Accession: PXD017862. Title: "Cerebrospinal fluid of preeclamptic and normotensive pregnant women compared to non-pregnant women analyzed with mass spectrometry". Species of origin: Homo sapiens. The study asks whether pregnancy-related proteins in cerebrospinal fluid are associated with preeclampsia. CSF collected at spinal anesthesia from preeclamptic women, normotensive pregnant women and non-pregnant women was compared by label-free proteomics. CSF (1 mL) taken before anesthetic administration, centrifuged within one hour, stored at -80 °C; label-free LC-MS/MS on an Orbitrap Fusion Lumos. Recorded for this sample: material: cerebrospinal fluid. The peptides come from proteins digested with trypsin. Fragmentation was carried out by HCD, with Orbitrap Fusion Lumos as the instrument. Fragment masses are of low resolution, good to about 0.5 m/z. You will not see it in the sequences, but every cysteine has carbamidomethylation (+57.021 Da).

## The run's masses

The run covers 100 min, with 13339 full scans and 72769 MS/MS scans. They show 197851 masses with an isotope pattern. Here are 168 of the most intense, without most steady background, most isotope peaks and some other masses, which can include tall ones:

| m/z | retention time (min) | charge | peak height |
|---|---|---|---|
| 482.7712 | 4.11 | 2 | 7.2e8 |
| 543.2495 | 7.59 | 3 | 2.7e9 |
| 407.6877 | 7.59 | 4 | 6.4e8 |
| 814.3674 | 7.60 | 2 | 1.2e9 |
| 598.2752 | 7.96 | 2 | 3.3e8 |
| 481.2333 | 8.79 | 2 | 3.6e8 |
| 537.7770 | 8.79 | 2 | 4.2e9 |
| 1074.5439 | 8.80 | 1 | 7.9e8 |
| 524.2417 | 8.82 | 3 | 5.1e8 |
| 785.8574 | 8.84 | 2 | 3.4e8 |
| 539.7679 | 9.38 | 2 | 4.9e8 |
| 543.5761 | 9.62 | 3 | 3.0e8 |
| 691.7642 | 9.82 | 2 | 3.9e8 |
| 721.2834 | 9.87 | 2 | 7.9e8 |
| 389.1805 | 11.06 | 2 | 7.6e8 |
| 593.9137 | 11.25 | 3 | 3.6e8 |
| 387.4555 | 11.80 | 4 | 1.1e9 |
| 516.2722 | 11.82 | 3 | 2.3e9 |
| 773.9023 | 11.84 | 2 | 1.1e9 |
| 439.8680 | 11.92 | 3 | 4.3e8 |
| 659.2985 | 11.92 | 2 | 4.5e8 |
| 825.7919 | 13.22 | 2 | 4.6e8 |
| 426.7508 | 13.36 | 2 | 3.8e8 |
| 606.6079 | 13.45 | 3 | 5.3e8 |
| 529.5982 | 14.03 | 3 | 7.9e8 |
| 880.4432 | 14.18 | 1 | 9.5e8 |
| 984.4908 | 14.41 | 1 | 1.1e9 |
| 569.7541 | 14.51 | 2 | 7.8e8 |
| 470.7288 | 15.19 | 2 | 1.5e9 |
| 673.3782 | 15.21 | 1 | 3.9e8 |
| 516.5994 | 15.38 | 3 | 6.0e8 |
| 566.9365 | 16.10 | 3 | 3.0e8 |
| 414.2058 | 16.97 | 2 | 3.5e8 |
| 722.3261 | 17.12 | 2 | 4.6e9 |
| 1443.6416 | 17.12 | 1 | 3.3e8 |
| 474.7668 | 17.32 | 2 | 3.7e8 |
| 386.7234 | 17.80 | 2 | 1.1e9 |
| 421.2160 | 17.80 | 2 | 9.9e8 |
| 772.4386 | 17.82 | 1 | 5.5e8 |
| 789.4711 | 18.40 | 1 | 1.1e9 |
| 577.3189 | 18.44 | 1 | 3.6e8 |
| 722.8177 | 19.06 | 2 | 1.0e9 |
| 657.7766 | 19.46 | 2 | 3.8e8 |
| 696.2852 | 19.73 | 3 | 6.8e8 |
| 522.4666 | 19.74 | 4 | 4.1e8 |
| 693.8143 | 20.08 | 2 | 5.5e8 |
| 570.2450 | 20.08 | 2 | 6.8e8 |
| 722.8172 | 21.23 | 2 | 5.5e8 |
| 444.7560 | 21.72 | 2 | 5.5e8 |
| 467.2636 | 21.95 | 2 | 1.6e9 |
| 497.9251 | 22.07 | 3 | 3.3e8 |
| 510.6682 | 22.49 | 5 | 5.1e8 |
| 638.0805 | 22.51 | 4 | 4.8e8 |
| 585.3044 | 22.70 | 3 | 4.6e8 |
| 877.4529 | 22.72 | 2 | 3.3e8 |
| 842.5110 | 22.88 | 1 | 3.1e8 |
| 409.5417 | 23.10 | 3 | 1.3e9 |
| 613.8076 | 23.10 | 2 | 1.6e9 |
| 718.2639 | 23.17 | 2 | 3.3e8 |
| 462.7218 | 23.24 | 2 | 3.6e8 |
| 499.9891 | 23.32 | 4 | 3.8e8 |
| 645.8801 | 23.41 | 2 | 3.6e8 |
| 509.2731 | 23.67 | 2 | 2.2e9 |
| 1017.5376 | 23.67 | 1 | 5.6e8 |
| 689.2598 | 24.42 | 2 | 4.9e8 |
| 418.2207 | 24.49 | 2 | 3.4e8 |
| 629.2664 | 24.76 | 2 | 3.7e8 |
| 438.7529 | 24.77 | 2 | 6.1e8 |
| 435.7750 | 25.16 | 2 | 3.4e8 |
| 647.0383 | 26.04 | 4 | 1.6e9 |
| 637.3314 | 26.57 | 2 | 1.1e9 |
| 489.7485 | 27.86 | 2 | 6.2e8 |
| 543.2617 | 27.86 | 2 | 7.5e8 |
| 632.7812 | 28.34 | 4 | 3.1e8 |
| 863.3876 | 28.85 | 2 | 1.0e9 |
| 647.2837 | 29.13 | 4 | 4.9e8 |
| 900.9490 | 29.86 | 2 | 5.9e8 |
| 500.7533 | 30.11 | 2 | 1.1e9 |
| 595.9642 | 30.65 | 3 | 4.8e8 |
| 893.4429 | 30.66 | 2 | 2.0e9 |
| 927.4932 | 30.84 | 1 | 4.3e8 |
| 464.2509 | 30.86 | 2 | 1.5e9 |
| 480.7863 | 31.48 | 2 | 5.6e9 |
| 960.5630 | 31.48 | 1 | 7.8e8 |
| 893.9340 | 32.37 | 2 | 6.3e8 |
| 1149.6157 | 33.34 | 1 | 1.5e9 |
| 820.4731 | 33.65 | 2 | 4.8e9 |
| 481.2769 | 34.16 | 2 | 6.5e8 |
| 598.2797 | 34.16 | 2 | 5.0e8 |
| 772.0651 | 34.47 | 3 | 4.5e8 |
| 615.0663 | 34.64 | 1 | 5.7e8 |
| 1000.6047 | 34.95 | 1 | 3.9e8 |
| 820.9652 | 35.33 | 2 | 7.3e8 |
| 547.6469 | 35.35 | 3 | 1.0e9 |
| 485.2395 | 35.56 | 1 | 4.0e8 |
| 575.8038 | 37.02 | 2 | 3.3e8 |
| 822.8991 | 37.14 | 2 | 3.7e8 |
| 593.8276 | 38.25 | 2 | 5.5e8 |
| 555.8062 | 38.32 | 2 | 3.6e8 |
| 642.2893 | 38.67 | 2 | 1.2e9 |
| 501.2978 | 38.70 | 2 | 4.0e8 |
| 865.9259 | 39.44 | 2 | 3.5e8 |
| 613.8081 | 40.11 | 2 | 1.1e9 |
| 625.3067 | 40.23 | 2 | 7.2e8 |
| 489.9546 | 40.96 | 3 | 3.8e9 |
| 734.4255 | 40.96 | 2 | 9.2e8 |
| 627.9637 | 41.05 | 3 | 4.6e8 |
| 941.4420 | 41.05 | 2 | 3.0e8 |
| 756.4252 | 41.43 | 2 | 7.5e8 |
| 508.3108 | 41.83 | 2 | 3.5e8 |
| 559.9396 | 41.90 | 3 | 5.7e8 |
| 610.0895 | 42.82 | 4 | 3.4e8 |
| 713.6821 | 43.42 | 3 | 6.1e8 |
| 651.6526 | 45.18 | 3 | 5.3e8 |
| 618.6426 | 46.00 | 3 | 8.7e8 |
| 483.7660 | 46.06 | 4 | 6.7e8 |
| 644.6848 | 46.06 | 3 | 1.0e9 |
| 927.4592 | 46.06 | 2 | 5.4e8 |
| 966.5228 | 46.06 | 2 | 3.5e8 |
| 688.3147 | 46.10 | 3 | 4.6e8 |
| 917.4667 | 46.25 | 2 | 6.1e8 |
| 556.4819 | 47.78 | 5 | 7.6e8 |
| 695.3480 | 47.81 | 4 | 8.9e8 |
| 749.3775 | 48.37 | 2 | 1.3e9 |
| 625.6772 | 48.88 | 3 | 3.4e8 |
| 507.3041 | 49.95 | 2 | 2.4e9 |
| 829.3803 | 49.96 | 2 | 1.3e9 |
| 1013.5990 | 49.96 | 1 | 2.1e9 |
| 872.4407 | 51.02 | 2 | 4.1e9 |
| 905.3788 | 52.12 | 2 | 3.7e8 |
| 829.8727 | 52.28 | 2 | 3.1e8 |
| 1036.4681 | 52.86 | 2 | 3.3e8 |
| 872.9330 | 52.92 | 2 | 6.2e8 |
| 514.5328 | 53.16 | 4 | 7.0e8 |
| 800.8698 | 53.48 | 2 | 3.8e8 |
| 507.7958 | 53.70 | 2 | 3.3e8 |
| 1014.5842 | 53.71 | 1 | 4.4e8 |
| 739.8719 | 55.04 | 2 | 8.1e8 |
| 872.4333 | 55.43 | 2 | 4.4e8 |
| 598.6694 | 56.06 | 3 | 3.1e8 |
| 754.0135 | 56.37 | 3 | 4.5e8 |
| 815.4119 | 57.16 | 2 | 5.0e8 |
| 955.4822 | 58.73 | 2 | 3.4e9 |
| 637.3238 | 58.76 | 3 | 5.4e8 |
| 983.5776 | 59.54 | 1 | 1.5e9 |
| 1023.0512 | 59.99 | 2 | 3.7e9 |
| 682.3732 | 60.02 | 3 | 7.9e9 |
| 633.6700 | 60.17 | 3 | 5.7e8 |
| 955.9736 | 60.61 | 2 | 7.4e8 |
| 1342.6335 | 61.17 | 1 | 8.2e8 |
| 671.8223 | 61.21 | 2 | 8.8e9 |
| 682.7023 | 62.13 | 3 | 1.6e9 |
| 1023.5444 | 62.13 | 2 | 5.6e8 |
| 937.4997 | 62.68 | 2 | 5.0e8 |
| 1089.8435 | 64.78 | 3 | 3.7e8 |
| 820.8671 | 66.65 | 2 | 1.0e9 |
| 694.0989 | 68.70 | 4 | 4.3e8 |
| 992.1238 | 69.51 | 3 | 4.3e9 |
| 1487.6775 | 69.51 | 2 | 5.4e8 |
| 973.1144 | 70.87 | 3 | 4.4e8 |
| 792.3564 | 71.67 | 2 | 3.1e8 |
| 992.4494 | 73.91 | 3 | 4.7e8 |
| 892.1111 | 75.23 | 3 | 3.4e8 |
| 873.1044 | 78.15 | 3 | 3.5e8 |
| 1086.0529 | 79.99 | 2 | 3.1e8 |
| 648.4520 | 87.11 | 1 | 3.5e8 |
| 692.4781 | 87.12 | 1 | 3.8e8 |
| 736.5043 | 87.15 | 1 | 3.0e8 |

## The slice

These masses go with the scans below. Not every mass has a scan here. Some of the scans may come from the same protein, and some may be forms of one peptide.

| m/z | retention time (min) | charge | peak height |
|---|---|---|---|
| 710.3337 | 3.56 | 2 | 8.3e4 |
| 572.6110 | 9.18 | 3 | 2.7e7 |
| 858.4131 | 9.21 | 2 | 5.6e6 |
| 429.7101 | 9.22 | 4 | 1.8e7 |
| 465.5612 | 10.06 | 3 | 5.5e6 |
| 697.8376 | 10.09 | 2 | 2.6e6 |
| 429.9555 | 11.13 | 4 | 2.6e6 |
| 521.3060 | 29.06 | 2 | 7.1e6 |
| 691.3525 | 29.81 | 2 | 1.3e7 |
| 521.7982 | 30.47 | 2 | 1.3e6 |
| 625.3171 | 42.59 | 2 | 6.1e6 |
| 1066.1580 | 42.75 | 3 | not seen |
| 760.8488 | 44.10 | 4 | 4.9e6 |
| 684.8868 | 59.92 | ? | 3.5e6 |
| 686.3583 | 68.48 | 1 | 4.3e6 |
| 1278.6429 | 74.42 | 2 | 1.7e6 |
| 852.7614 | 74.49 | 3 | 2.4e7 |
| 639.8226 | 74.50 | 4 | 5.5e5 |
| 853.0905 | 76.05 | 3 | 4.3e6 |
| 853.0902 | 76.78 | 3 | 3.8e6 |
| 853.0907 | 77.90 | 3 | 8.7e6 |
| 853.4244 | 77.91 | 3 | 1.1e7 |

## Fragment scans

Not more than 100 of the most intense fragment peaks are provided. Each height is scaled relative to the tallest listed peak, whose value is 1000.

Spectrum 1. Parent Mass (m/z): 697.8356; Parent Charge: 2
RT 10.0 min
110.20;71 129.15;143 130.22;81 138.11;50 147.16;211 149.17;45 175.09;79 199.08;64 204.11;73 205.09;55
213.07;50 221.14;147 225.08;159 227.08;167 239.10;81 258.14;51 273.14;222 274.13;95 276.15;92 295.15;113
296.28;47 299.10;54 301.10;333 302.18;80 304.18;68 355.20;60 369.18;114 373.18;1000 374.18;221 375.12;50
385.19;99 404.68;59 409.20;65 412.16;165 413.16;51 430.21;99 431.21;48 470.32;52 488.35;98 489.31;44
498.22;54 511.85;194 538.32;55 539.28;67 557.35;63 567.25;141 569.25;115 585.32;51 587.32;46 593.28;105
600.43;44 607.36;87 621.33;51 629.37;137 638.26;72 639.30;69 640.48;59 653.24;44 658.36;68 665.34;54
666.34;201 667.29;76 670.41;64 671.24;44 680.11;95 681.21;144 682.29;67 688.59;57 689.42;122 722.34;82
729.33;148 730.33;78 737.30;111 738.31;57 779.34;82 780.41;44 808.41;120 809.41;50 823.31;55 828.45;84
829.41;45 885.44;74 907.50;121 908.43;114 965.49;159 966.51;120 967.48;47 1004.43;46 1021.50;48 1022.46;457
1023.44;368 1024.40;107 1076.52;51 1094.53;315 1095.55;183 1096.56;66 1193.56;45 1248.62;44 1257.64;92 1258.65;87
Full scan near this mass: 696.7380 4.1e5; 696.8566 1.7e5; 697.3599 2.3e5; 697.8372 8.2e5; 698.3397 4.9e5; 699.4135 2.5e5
Likeliest peptide: HYQ(deam)HVAAVDPEK - 99%
From: Amyloid beta precursor like protein 1 (APLP1, P51693)
Peak annotations: 373.18 y3, 1022.46 b9, 1023.44 b9 13C, 301.10 b2, 1094.53 y10, 273.14 a2, 374.18 y3 13C, 147.16 y1, 666.34 b5, 511.85 b9++, 1095.55 y10 13C, 412.16 b3-H2O, 965.49 y9, 729.33 y7, 129.15 y1-H2O, 567.25 b4, 629.37 y11++, 907.50 b8, 808.41 b7, 966.51 y9 13C, 569.25 y5-H2O, 369.18 b6++, 737.30 b6, 430.21 b3, 488.35 y4, 1257.64 y11, 276.15 y2, 1258.65 y11 13C, 828.45 y8, 730.33 y7 13C, 667.29 b5 13C, 638.26 a5, 658.36 y6, 355.20 y3-H2O, 738.31 b6 13C, 258.14 y2-H2O, 1076.52 y10-H2O, 809.41 b7 13C, 587.32 y5, 1004.43 b9-H2O, 829.41 y8 13C, 1248.62 b11

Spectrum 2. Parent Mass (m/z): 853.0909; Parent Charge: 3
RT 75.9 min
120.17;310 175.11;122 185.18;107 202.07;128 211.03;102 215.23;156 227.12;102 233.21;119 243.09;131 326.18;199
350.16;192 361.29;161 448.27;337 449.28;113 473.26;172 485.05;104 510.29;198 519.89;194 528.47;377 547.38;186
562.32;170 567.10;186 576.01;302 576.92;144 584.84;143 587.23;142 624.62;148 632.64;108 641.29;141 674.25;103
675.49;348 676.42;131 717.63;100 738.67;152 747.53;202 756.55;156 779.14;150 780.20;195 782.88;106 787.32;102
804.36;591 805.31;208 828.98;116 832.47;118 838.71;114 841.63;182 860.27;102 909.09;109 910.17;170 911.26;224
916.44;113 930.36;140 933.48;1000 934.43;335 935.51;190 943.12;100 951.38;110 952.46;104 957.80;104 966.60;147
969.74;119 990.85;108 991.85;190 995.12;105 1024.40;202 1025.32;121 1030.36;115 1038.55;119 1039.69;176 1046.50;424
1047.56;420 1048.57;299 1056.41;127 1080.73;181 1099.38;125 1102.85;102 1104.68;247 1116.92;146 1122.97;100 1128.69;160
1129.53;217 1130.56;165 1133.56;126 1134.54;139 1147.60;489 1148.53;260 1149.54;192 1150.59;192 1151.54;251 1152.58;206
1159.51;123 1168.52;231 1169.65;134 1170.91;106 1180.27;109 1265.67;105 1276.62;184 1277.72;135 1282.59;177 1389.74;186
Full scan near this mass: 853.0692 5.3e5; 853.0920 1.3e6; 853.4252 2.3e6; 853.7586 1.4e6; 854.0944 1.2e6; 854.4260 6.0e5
Likeliest peptide: Q(deam)ALNEHFQSILQTLEEQVSGER - 40%; alternatively QALN(deam)EHFQSILQTLEEQVSGER - 35%; alternatively QALNEHFQ(deam)SILQTLEEQVSGER - 20%
The doubt is over which residue is modified.
From: Amyloid beta precursor like protein 1 (APLP1, P51693)
Peak annotations (first sequence): 933.48 y8, 804.36 y7, 1147.60 y10, 1046.50 y9, 675.49 y6, 448.27 y4, 934.43 y8 13C, 120.17 imm(F), 1148.53 y10 13C, 805.31 y7 13C, 747.53 b13-H2O++, 547.38 y5, 1282.59 b11, 361.29 y3, 756.55 b13++, 676.42 y6 13C, 175.11 y1, 1038.55 b9-H2O, 916.44 y8-NH3, 449.28 y4 13C

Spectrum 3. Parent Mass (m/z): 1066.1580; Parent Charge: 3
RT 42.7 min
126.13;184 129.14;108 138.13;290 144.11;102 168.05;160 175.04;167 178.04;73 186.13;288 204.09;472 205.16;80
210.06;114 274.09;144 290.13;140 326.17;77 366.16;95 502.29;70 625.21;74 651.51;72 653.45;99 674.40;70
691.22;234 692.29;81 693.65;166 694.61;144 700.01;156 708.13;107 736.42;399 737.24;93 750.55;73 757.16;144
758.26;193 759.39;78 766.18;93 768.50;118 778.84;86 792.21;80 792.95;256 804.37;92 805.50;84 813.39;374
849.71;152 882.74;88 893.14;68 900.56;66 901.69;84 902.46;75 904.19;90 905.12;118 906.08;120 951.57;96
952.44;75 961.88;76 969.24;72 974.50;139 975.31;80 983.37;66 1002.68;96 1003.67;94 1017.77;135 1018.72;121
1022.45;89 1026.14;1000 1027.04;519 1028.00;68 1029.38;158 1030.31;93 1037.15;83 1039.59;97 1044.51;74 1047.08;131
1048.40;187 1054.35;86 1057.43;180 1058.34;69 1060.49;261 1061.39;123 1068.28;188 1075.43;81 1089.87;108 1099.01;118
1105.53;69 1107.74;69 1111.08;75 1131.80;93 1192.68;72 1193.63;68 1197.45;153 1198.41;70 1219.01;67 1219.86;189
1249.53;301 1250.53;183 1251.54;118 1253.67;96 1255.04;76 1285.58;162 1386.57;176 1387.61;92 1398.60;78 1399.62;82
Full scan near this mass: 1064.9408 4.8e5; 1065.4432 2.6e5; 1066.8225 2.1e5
Likeliest peptide: RHQ(deam)EAQEACSSQ(deam)GLILHGSGMLLPCGSDR - 55%; alternatively RHQEAQ(deam)EACSSQ(deam)GLILHGSGMLLPCGSDR - 35%; alternatively RHQ(deam)EAQ(deam)EACSSQGLILHGSGMLLPCGSDR - 5%
The doubt is over which residue is modified.
From: Amyloid beta precursor like protein 1 (APLP1, P51693)
Peak annotations (first sequence): 736.42 b13++, 1249.53 y12, 792.95 b14++, 691.22 y6, 1048.40 y9, 1250.53 y12 13C, 1386.57 y13, 175.04 y1, 1285.58 b11, 290.13 y2, 974.50 b17++, 906.08 b16++, 129.14 a1, 1253.67 b23++, 804.37 y7, 692.29 y6 13C, 1075.43 b20++, 625.21 y12++, 750.55 y14++, 1105.53 y10

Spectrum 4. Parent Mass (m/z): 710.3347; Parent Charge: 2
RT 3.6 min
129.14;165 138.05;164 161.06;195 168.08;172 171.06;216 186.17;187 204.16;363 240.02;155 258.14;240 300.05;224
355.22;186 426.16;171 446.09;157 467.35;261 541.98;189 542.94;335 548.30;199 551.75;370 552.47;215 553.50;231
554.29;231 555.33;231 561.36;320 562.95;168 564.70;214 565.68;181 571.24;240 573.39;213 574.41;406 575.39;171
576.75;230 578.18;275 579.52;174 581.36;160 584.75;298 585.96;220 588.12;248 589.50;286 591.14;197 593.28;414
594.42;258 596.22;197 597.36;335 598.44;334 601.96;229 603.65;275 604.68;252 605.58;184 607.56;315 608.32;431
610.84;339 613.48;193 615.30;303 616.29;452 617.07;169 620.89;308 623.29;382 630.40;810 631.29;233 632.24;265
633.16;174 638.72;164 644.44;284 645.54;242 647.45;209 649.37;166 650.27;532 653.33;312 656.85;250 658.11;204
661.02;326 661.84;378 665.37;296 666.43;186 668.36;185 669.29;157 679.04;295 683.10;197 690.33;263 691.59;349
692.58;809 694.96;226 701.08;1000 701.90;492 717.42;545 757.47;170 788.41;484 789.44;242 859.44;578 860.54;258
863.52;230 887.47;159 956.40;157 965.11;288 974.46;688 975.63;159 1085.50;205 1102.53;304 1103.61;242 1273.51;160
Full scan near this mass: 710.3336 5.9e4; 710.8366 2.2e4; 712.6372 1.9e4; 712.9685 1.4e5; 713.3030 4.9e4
Likeliest peptide: STEQDAASPEKEK - 99%
From: Amyloid beta precursor like protein 1 (APLP1, P51693)
Peak annotations: 701.08 precursor-H2O++, 630.40 y5, 974.46 y9, 859.44 y8, 717.42 y6, 788.41 y7, 616.29 y11++, 551.75 y10++, 561.36 b5, 1102.53 y10, 632.24 b6, 860.54 y8 13C, 1103.61 y10 13C, 789.44 y7 13C, 258.14 y2-H2O, 631.29 y5 13C, 300.05 b3-H2O, 171.06 b2-H2O, 1085.50 y10-NH3, 161.06 a2, 129.14 y1-H2O, 1273.51 b12, 975.63 y9 13C, 887.47 b9, 446.09 b4

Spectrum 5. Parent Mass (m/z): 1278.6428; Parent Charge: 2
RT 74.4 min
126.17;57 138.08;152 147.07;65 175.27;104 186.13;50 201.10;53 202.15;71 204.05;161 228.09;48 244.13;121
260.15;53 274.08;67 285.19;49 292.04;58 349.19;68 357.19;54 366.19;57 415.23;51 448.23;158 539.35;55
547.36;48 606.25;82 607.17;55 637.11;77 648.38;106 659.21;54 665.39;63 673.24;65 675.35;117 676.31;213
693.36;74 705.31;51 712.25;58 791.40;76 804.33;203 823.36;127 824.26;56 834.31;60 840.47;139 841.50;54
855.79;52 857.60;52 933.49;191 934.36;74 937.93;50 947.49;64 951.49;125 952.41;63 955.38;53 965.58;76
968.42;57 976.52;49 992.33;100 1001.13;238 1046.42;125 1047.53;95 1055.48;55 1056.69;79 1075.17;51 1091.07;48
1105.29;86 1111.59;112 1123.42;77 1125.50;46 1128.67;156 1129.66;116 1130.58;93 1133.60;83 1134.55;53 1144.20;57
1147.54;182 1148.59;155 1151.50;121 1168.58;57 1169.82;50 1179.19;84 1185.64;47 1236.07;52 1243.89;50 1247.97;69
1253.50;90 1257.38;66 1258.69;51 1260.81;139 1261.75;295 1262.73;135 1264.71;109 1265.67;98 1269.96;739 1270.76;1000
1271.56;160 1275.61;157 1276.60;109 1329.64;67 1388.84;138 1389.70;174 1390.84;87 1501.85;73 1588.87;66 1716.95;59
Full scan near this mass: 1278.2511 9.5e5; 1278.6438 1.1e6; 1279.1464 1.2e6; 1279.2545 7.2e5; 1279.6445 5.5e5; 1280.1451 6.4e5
Likeliest peptide: QALNEHFQSILQTLEEQVSGER - 99%
From: Amyloid beta precursor like protein 1 (APLP1, P51693)
Peak annotations: 1269.96 precursor-H2O++, 1001.13 y17++, 676.31 b6-NH3, 804.33 y7, 933.49 y8, 1147.54 y10, 448.23 y4, 1275.61 y11, 1148.59 y10 13C, 840.47 b7, 1388.84 y12, 823.36 b7-NH3, 951.49 b8-NH3, 1046.42 y9, 1151.50 b10-NH3, 675.35 y6 or b6-H2O, 1276.60 y11 13C, 1264.71 b11-NH3, 175.27 y1, 1265.67 b11-NH3 13C, 1047.53 y9 13C, 1179.19 y20++, 934.36 y8 13C, 693.36 b6, 1501.85 y13, 1588.87 y14, 952.41 b8-NH3 13C, 665.39 a6, 1716.95 y15, 1168.58 b10, 968.42 b8, 824.26 b7-NH3 13C, 1055.48 b9, 539.35 b5-NH3, 841.50 b7 13C, 1258.69 y11-NH3, 285.19 a3, 547.36 y5

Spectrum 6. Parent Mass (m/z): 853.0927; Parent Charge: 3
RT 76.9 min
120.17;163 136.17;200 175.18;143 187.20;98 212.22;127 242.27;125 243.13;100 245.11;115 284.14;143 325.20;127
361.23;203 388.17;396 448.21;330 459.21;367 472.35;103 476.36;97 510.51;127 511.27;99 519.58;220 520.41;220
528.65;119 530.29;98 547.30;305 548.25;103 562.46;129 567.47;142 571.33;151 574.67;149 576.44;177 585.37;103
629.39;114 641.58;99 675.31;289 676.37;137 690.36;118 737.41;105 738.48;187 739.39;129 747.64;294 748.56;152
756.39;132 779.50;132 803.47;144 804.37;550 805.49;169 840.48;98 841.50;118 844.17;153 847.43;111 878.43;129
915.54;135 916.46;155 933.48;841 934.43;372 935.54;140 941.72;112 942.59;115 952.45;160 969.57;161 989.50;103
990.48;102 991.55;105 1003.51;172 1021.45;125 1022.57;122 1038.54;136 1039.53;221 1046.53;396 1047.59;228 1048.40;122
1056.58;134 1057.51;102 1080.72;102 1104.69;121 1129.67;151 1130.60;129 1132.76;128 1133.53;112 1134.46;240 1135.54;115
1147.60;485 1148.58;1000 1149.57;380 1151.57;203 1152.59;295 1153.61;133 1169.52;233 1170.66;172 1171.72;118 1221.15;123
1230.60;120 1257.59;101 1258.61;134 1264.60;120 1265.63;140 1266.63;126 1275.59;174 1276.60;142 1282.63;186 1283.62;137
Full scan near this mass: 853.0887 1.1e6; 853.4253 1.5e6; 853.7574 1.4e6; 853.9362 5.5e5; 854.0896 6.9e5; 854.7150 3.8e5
Likeliest peptide: Q(deam)ALNEHFQSILQTLEEQVSGER - 40%; alternatively QALNEHFQ(deam)SILQTLEEQVSGER - 35%; alternatively QALN(deam)EHFQSILQTLEEQVSGER - 20%
The doubt is over which residue is modified.
From: Amyloid beta precursor like protein 1 (APLP1, P51693)
Peak annotations (first sequence): 933.48 y8, 804.37 y7, 1147.60 y10, 1046.53 y9, 934.43 y8 13C, 448.21 y4, 547.30 y5, 675.31 y6, 1169.52 b10, 1047.59 y9 13C, 1151.57 b10-H2O, 361.23 y3, 1282.63 b11, 1275.59 y11, 1170.66 b10 13C, 805.49 y7 13C, 120.17 imm(F), 952.45 b8-NH3, 175.18 y1, 1276.60 y11 13C, 676.37 y6 13C, 1283.62 b11 13C, 756.39 b13++, 1264.60 b11-H2O, 847.43 precursor-H2O+++, 585.37 b10++, 548.25 y5 13C, 530.29 y5-NH3

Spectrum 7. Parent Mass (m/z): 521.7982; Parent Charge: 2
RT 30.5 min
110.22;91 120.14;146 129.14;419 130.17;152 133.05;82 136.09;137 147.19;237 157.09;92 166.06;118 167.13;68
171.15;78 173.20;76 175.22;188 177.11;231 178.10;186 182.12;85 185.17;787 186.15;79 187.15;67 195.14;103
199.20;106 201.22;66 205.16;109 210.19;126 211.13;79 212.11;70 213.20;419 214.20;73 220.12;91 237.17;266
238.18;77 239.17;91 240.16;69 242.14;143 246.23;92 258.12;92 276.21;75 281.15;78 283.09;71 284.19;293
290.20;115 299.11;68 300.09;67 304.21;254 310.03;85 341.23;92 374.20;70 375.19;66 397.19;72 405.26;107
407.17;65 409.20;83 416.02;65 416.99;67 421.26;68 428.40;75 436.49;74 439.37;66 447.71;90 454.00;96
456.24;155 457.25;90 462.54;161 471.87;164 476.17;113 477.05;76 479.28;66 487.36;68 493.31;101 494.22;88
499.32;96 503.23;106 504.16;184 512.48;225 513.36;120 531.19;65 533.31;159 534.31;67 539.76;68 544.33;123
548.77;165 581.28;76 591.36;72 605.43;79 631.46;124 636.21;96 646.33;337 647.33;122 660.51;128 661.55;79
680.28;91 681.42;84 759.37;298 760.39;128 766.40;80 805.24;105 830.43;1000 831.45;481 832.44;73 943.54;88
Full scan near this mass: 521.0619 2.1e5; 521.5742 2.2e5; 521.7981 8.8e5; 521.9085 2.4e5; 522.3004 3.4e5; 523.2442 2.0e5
Likeliest peptide: VIALINDQ(deam)R - 98%
From: Amyloid beta precursor like protein 1 (APLP1, P51693)
Peak annotations: 830.43 y7, 185.17 a2, 831.45 y7 13C, 213.20 b2, 646.33 y5, 759.37 y6, 284.19 b3, 304.21 y2, 175.22 y1, 533.31 y4, 760.39 y6 13C, 647.33 y5 13C, 195.14 b2-H2O, 157.09 y1-H2O, 943.54 y8, 397.19 b4, 534.31 y4 13C

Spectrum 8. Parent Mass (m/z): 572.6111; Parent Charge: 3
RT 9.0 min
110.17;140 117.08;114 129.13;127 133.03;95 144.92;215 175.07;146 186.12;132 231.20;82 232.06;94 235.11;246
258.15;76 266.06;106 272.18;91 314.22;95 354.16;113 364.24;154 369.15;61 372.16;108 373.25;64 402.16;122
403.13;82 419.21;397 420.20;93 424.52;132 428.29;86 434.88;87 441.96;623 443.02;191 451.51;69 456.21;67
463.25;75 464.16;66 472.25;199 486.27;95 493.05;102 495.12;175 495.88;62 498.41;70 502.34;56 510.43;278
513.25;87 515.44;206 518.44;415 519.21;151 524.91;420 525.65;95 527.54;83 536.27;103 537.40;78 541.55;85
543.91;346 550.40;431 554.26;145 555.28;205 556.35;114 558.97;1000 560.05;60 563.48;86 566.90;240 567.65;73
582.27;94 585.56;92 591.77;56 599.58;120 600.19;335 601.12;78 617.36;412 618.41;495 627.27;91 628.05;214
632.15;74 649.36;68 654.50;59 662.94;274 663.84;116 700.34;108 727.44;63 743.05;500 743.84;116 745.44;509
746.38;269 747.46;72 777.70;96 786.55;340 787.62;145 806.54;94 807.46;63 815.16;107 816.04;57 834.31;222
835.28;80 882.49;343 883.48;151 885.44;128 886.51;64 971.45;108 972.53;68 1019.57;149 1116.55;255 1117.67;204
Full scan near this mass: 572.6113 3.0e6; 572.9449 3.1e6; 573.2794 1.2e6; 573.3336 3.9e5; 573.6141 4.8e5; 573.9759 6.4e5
Likeliest peptide: SGSCAHPHHQVVPFR - 99%
From: Amyloid beta precursor like protein 1 (APLP1, P51693)
Peak annotations: 558.97 y9++, 441.96 y7++, 745.44 y6, 743.05 y12++, 550.40 b10++, 524.91 y13+++, 518.44 y4, 617.36 y5, 419.21 y3, 543.91 y14+++, 882.49 y7, 786.55 y13++, 600.19 b6, 510.43 y8++, 662.94 y11++, 746.38 y6 13C, 1116.55 y9, 566.90 precursor-H2O+++, 834.31 b8, 1117.67 y9 13C, 883.48 y7 13C, 1019.57 y8, 175.07 y1, 110.17 imm(H), 402.16 y3-NH3, 117.08 a2, 971.45 b9, 815.16 y14++, 486.27 b9++, 232.06 b3, 420.20 y3 13C, 627.27 y10++, 835.28 b8 13C, 601.12 b6 13C, 463.25 b5, 649.36 b12++, 972.53 b9 13C, 727.44 y6-H2O

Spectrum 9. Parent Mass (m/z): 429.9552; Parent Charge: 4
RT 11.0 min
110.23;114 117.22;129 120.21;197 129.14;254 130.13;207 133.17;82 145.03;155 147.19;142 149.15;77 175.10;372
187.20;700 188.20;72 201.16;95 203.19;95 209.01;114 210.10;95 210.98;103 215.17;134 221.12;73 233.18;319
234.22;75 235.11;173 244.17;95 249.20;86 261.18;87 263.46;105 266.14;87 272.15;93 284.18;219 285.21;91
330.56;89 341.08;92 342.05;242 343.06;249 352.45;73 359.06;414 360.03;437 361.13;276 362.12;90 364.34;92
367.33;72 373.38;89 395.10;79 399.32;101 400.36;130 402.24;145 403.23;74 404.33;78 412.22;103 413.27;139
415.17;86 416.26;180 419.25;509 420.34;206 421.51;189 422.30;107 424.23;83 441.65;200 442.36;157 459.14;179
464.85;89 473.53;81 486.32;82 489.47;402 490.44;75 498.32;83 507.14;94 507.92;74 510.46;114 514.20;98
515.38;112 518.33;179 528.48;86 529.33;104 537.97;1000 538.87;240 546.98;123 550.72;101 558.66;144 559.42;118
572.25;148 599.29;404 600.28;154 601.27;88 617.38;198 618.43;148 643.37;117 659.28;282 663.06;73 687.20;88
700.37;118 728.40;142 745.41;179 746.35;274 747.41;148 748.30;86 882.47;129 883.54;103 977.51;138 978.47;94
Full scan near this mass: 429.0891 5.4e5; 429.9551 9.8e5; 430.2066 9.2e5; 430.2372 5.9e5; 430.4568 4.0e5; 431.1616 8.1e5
Likeliest peptide: no peptide assigned

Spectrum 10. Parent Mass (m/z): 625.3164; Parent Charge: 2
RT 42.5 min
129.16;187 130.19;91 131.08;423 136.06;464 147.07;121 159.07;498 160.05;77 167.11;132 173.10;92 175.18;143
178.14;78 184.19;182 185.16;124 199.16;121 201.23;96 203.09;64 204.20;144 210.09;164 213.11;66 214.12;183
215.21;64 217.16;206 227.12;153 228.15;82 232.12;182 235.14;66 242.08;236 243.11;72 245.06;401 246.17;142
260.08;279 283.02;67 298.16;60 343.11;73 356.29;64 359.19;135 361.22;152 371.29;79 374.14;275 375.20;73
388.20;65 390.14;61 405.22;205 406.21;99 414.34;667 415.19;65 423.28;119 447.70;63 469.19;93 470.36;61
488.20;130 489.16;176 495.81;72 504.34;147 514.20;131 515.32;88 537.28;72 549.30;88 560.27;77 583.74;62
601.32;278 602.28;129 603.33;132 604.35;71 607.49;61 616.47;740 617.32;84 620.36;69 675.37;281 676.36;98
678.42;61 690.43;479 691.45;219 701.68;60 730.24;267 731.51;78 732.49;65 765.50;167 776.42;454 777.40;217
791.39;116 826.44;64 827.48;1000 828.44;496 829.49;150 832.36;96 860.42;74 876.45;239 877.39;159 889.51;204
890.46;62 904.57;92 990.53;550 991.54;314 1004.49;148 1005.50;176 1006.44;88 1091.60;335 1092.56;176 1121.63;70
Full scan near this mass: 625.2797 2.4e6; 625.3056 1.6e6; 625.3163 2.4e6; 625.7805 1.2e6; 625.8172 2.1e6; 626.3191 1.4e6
Likeliest peptide: QMYPELQ(deam)IAR - 98%
From: Amyloid beta precursor like protein 1 (APLP1, P51693)
Peak annotations: 827.48 y7, 616.47 precursor-H2O++, 414.34 y7++, 990.53 y8, 828.44 y7 13C, 136.06 imm(Y), 991.54 y8 13C, 260.08 b2, 601.32 y5, 730.24 y6, 242.08 b2-H2O, 405.22 b3-H2O or y7-H2O++, 232.12 a2, 1004.49 b8, 175.18 y1, 246.17 y2, 359.19 y3, 488.20 y4, 602.28 y5 13C, 423.28 b3, 495.81 y8++, 1121.63 y9

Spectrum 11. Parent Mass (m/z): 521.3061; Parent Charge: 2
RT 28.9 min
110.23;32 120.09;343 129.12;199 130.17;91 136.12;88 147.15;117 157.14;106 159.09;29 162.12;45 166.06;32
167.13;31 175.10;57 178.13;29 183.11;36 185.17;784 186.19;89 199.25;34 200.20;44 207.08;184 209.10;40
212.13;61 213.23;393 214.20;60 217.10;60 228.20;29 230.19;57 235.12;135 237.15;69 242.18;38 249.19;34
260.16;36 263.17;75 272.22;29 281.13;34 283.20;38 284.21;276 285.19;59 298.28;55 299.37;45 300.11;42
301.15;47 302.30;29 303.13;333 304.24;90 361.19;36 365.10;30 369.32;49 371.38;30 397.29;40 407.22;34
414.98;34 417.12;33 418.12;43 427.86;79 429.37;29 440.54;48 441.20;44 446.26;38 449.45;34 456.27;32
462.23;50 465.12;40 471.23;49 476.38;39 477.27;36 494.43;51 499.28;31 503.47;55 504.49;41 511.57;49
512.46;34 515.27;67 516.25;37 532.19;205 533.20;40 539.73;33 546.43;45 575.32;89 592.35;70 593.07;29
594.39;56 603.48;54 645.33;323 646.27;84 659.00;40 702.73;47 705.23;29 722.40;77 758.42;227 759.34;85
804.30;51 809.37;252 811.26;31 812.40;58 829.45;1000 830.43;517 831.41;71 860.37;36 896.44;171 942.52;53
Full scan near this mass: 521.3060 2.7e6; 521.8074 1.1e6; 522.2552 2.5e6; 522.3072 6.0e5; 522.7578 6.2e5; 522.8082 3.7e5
Compared with scan 7, this peptide measures about 0.98 Da lighter. Recurring here: scan 7's b2, b3, b4 and y1.
Likeliest peptide: VIALINDQR - 99%
From: Amyloid beta precursor like protein 1 (APLP1, P51693)
Peak annotations: 829.45 y7, 185.17 a2, 830.43 y7 13C, 213.23 b2, 303.13 y2, 645.33 y5, 284.21 b3, 758.42 y6, 532.19 y4, 157.14 y1-H2O, 759.34 y6 13C, 646.27 y5 13C, 722.40 b7-NH3, 812.40 y7-NH3, 175.10 y1, 942.52 y8, 418.12 y3, 533.20 y4 13C, 397.29 b4

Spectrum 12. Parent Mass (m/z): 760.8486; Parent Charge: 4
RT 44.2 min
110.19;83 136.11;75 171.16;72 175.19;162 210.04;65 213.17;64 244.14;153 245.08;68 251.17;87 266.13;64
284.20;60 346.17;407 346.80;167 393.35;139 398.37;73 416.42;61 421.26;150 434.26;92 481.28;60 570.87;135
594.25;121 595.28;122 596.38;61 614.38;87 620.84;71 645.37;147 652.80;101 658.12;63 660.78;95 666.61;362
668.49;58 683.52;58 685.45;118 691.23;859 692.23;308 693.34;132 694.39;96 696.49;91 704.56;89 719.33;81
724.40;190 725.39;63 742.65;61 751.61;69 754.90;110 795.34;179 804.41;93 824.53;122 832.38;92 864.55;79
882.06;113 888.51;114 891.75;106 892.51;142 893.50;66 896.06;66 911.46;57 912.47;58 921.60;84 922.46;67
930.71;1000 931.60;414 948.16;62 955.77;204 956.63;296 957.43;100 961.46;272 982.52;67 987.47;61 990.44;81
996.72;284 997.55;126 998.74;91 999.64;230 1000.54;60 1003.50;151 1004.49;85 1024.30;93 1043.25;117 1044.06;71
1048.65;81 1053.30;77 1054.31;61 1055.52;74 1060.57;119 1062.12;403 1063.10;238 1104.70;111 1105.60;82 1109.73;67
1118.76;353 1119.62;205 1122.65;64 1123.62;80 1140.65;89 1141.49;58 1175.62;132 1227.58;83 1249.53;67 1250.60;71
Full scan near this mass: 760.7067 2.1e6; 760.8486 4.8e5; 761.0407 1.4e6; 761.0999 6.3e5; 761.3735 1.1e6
Likeliest peptide: HQ(deam)EAQEACSSQGLILHGSGMLLPCGSDR with an M+1 precursor - 55%; alternatively HQEAQ(deam)EACSSQ(deam)GLILHGSGMLLPCGSDR - 30%; alternatively something unlisted - 15%
From: Amyloid beta precursor like protein 1 (APLP1, P51693)
Peak annotations (first sequence): 691.23 y6, 346.17 y6++, 1062.12 b20++, 1118.76 b21++, 692.23 y6 13C, 996.72 b19++, 999.64 y19++, 724.40 b6, 795.34 b7, 175.19 y1, 595.28 b5, 594.25 y5, 1043.25 y20++, 804.41 y7, 434.26 y4, 110.19 imm(H), 1048.65 y9, 398.37 b7++, 1249.53 y12, 896.06 b16++, 725.39 b6 13C, 596.38 b5 13C

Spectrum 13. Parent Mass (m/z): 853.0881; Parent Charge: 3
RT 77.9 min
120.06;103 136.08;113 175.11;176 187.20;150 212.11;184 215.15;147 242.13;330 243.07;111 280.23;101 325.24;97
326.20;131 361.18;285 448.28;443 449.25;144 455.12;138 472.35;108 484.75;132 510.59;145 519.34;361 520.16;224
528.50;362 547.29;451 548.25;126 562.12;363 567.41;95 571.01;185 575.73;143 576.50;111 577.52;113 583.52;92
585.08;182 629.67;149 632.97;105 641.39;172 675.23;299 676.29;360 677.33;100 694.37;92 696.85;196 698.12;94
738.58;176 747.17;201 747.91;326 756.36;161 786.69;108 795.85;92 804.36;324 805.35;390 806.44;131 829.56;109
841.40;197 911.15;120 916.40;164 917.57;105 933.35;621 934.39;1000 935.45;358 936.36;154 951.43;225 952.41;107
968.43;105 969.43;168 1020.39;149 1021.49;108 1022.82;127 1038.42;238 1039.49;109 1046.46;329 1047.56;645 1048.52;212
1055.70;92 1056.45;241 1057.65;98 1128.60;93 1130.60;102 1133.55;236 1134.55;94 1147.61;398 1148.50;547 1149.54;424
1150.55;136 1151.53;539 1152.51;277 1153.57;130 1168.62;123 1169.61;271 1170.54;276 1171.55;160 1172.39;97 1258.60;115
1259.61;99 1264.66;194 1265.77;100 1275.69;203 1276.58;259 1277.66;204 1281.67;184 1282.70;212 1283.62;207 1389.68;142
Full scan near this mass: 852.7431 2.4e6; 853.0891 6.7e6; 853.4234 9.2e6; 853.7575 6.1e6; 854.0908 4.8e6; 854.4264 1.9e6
Relative to scan 5, the neutral mass is about 0.97 Da heavier. The peaks in common include that scan's y1, y4, y5, y7, y8, y9, y10 and y11.
Likeliest peptide: Q(deam)ALNEHFQSILQTLEEQVSGER - 60%; alternatively QALN(deam)EHFQSILQTLEEQVSGER - 35%
The doubt is over which residue is modified.
From: Amyloid beta precursor like protein 1 (APLP1, P51693)
Peak annotations (first sequence): 933.35 y8, 1151.53 b10-H2O, 547.29 y5, 448.28 y4, 1147.61 y10, 676.29 b6-H2O, 1046.46 y9, 804.36 y7, 675.23 y6, 361.18 y3, 1169.61 b10, 1056.45 b9, 1038.42 b9-H2O, 951.43 b8-H2O, 1282.70 b11, 1283.62 b11 13C, 1275.69 y11, 841.40 b7, 696.85 b12-H2O++, 1264.66 b11-H2O, 175.11 y1, 969.43 b8, 916.40 y8-NH3, 756.36 b13++, 449.25 y4 13C, 548.25 y5 13C, 1258.60 y11-NH3, 632.97 b11-H2O++, 917.57 y8-NH3 13C, 120.06 imm(F), 1265.77 b11-H2O 13C, 1259.61 y11-NH3 13C, 1057.65 b9 13C, 694.37 b6, 1055.70 b18++

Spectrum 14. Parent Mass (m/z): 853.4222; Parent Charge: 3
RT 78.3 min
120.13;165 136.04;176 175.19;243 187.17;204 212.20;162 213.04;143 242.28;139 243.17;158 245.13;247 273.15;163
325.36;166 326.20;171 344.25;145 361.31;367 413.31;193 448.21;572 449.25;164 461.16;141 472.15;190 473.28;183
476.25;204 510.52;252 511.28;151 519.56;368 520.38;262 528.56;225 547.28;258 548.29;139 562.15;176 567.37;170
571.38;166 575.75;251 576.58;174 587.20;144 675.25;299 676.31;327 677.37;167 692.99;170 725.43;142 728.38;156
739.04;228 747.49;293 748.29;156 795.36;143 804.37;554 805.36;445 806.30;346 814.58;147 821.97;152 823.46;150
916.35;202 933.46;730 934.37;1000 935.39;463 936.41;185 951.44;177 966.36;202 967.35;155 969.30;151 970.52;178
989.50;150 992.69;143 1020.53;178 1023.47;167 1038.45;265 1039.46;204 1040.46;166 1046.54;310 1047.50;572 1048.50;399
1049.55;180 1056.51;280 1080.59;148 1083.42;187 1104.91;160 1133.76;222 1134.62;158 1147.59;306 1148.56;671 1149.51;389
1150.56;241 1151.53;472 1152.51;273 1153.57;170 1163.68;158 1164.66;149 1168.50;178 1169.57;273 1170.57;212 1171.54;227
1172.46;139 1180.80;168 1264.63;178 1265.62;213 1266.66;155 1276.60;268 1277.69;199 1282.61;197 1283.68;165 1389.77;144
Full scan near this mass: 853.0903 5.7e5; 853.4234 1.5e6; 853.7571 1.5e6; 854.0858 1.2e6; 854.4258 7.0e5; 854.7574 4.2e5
Compared with scan 5, this peptide measures about 1.97 Da heavier. Shared peaks include scan 5's y1, y4 and y5.
Likeliest peptide: QALNEHFQ(deam)SILQTLEEQ(deam)VSGER - 60%; alternatively QALN(deam)EHFQSILQTLEEQVSGER with an M+1 precursor - 10%; alternatively Q(deam)ALNEHFQSILQTLEEQ(deam)VSGER - 5%; alternatively something unlisted - 25%
From: Amyloid beta precursor like protein 1 (APLP1, P51693), if the peptide is right
Peak annotations (first sequence): 934.37 y8, 933.46 y16++, 1148.56 y10, 448.21 y4, 1047.50 y9, 1151.53 b10-H2O, 935.39 y8 13C, 805.36 y7, 1048.50 y9 13C, 1149.51 y10 13C, 361.31 y3, 676.31 y6, 747.49 b13-H2O++, 1056.51 b9, 1169.57 b10, 1276.60 y11, 1038.45 b9-H2O, 547.28 y5, 175.19 y1, 1170.57 b10 13C, 1277.69 y11 13C, 1282.61 b11, 1264.63 b11-H2O, 951.44 b8-H2O, 677.37 y6 13C, 120.13 imm(F), 1283.68 b11 13C, 449.25 y4 13C, 1389.77 y12, 795.36 y14++

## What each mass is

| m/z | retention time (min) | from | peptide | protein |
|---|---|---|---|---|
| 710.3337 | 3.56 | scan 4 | STEQDAASPEKEK | APLP1 |
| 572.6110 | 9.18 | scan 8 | SGSCAHPHHQVVPFR | APLP1 |
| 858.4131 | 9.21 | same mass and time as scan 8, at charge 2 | SGSCAHPHHQVVPFR | APLP1 |
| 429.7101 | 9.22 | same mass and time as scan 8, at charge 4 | SGSCAHPHHQVVPFR | APLP1 |
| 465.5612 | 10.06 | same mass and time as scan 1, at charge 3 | HYQ(deam)HVAAVDPEK | APLP1 |
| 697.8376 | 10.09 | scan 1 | HYQ(deam)HVAAVDPEK | APLP1 |
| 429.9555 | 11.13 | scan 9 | unknown | - |
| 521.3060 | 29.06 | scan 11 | VIALINDQR | APLP1 |
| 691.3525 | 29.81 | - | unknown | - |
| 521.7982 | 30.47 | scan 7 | VIALINDQ(deam)R | APLP1 |
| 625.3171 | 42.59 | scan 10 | QMYPELQ(deam)IAR | APLP1 |
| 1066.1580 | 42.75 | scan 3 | RHQ(deam)EAQEACSSQ(deam)GLILHGSGMLLPCGSDR (site uncertain) | APLP1 |
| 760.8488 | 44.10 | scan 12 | HQ(deam)EAQEACSSQGLILHGSGMLLPCGSDR with an M+1 precursor (modification uncertain) | APLP1 |
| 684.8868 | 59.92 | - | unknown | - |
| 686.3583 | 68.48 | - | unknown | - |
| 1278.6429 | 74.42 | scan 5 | QALNEHFQSILQTLEEQVSGER | APLP1 |
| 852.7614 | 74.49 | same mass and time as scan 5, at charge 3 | QALNEHFQSILQTLEEQVSGER | APLP1 |
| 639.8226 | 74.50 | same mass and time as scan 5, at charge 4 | QALNEHFQSILQTLEEQVSGER | APLP1 |
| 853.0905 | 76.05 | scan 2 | Q(deam)ALNEHFQSILQTLEEQVSGER (site uncertain) | APLP1 |
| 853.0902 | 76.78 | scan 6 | Q(deam)ALNEHFQSILQTLEEQVSGER (site uncertain) | APLP1 |
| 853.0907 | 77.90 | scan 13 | Q(deam)ALNEHFQSILQTLEEQVSGER (site uncertain) | APLP1 |
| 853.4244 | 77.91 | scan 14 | QALNEHFQ(deam)SILQTLEEQ(deam)VSGER (uncertain) | APLP1, if the peptide is right |

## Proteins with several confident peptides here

- Scans 1, 2, 3, 4, 5, 6, 7, 8, 10, 11, 12 and 13: 8 peptides of Amyloid beta precursor like protein 1 (APLP1, P51693). These scans cover residues 97-106, 125-139, 173-201, 348-369, 380-388, 430-441 and 527-539 of its 650 residues. Scan 14 may belong here too.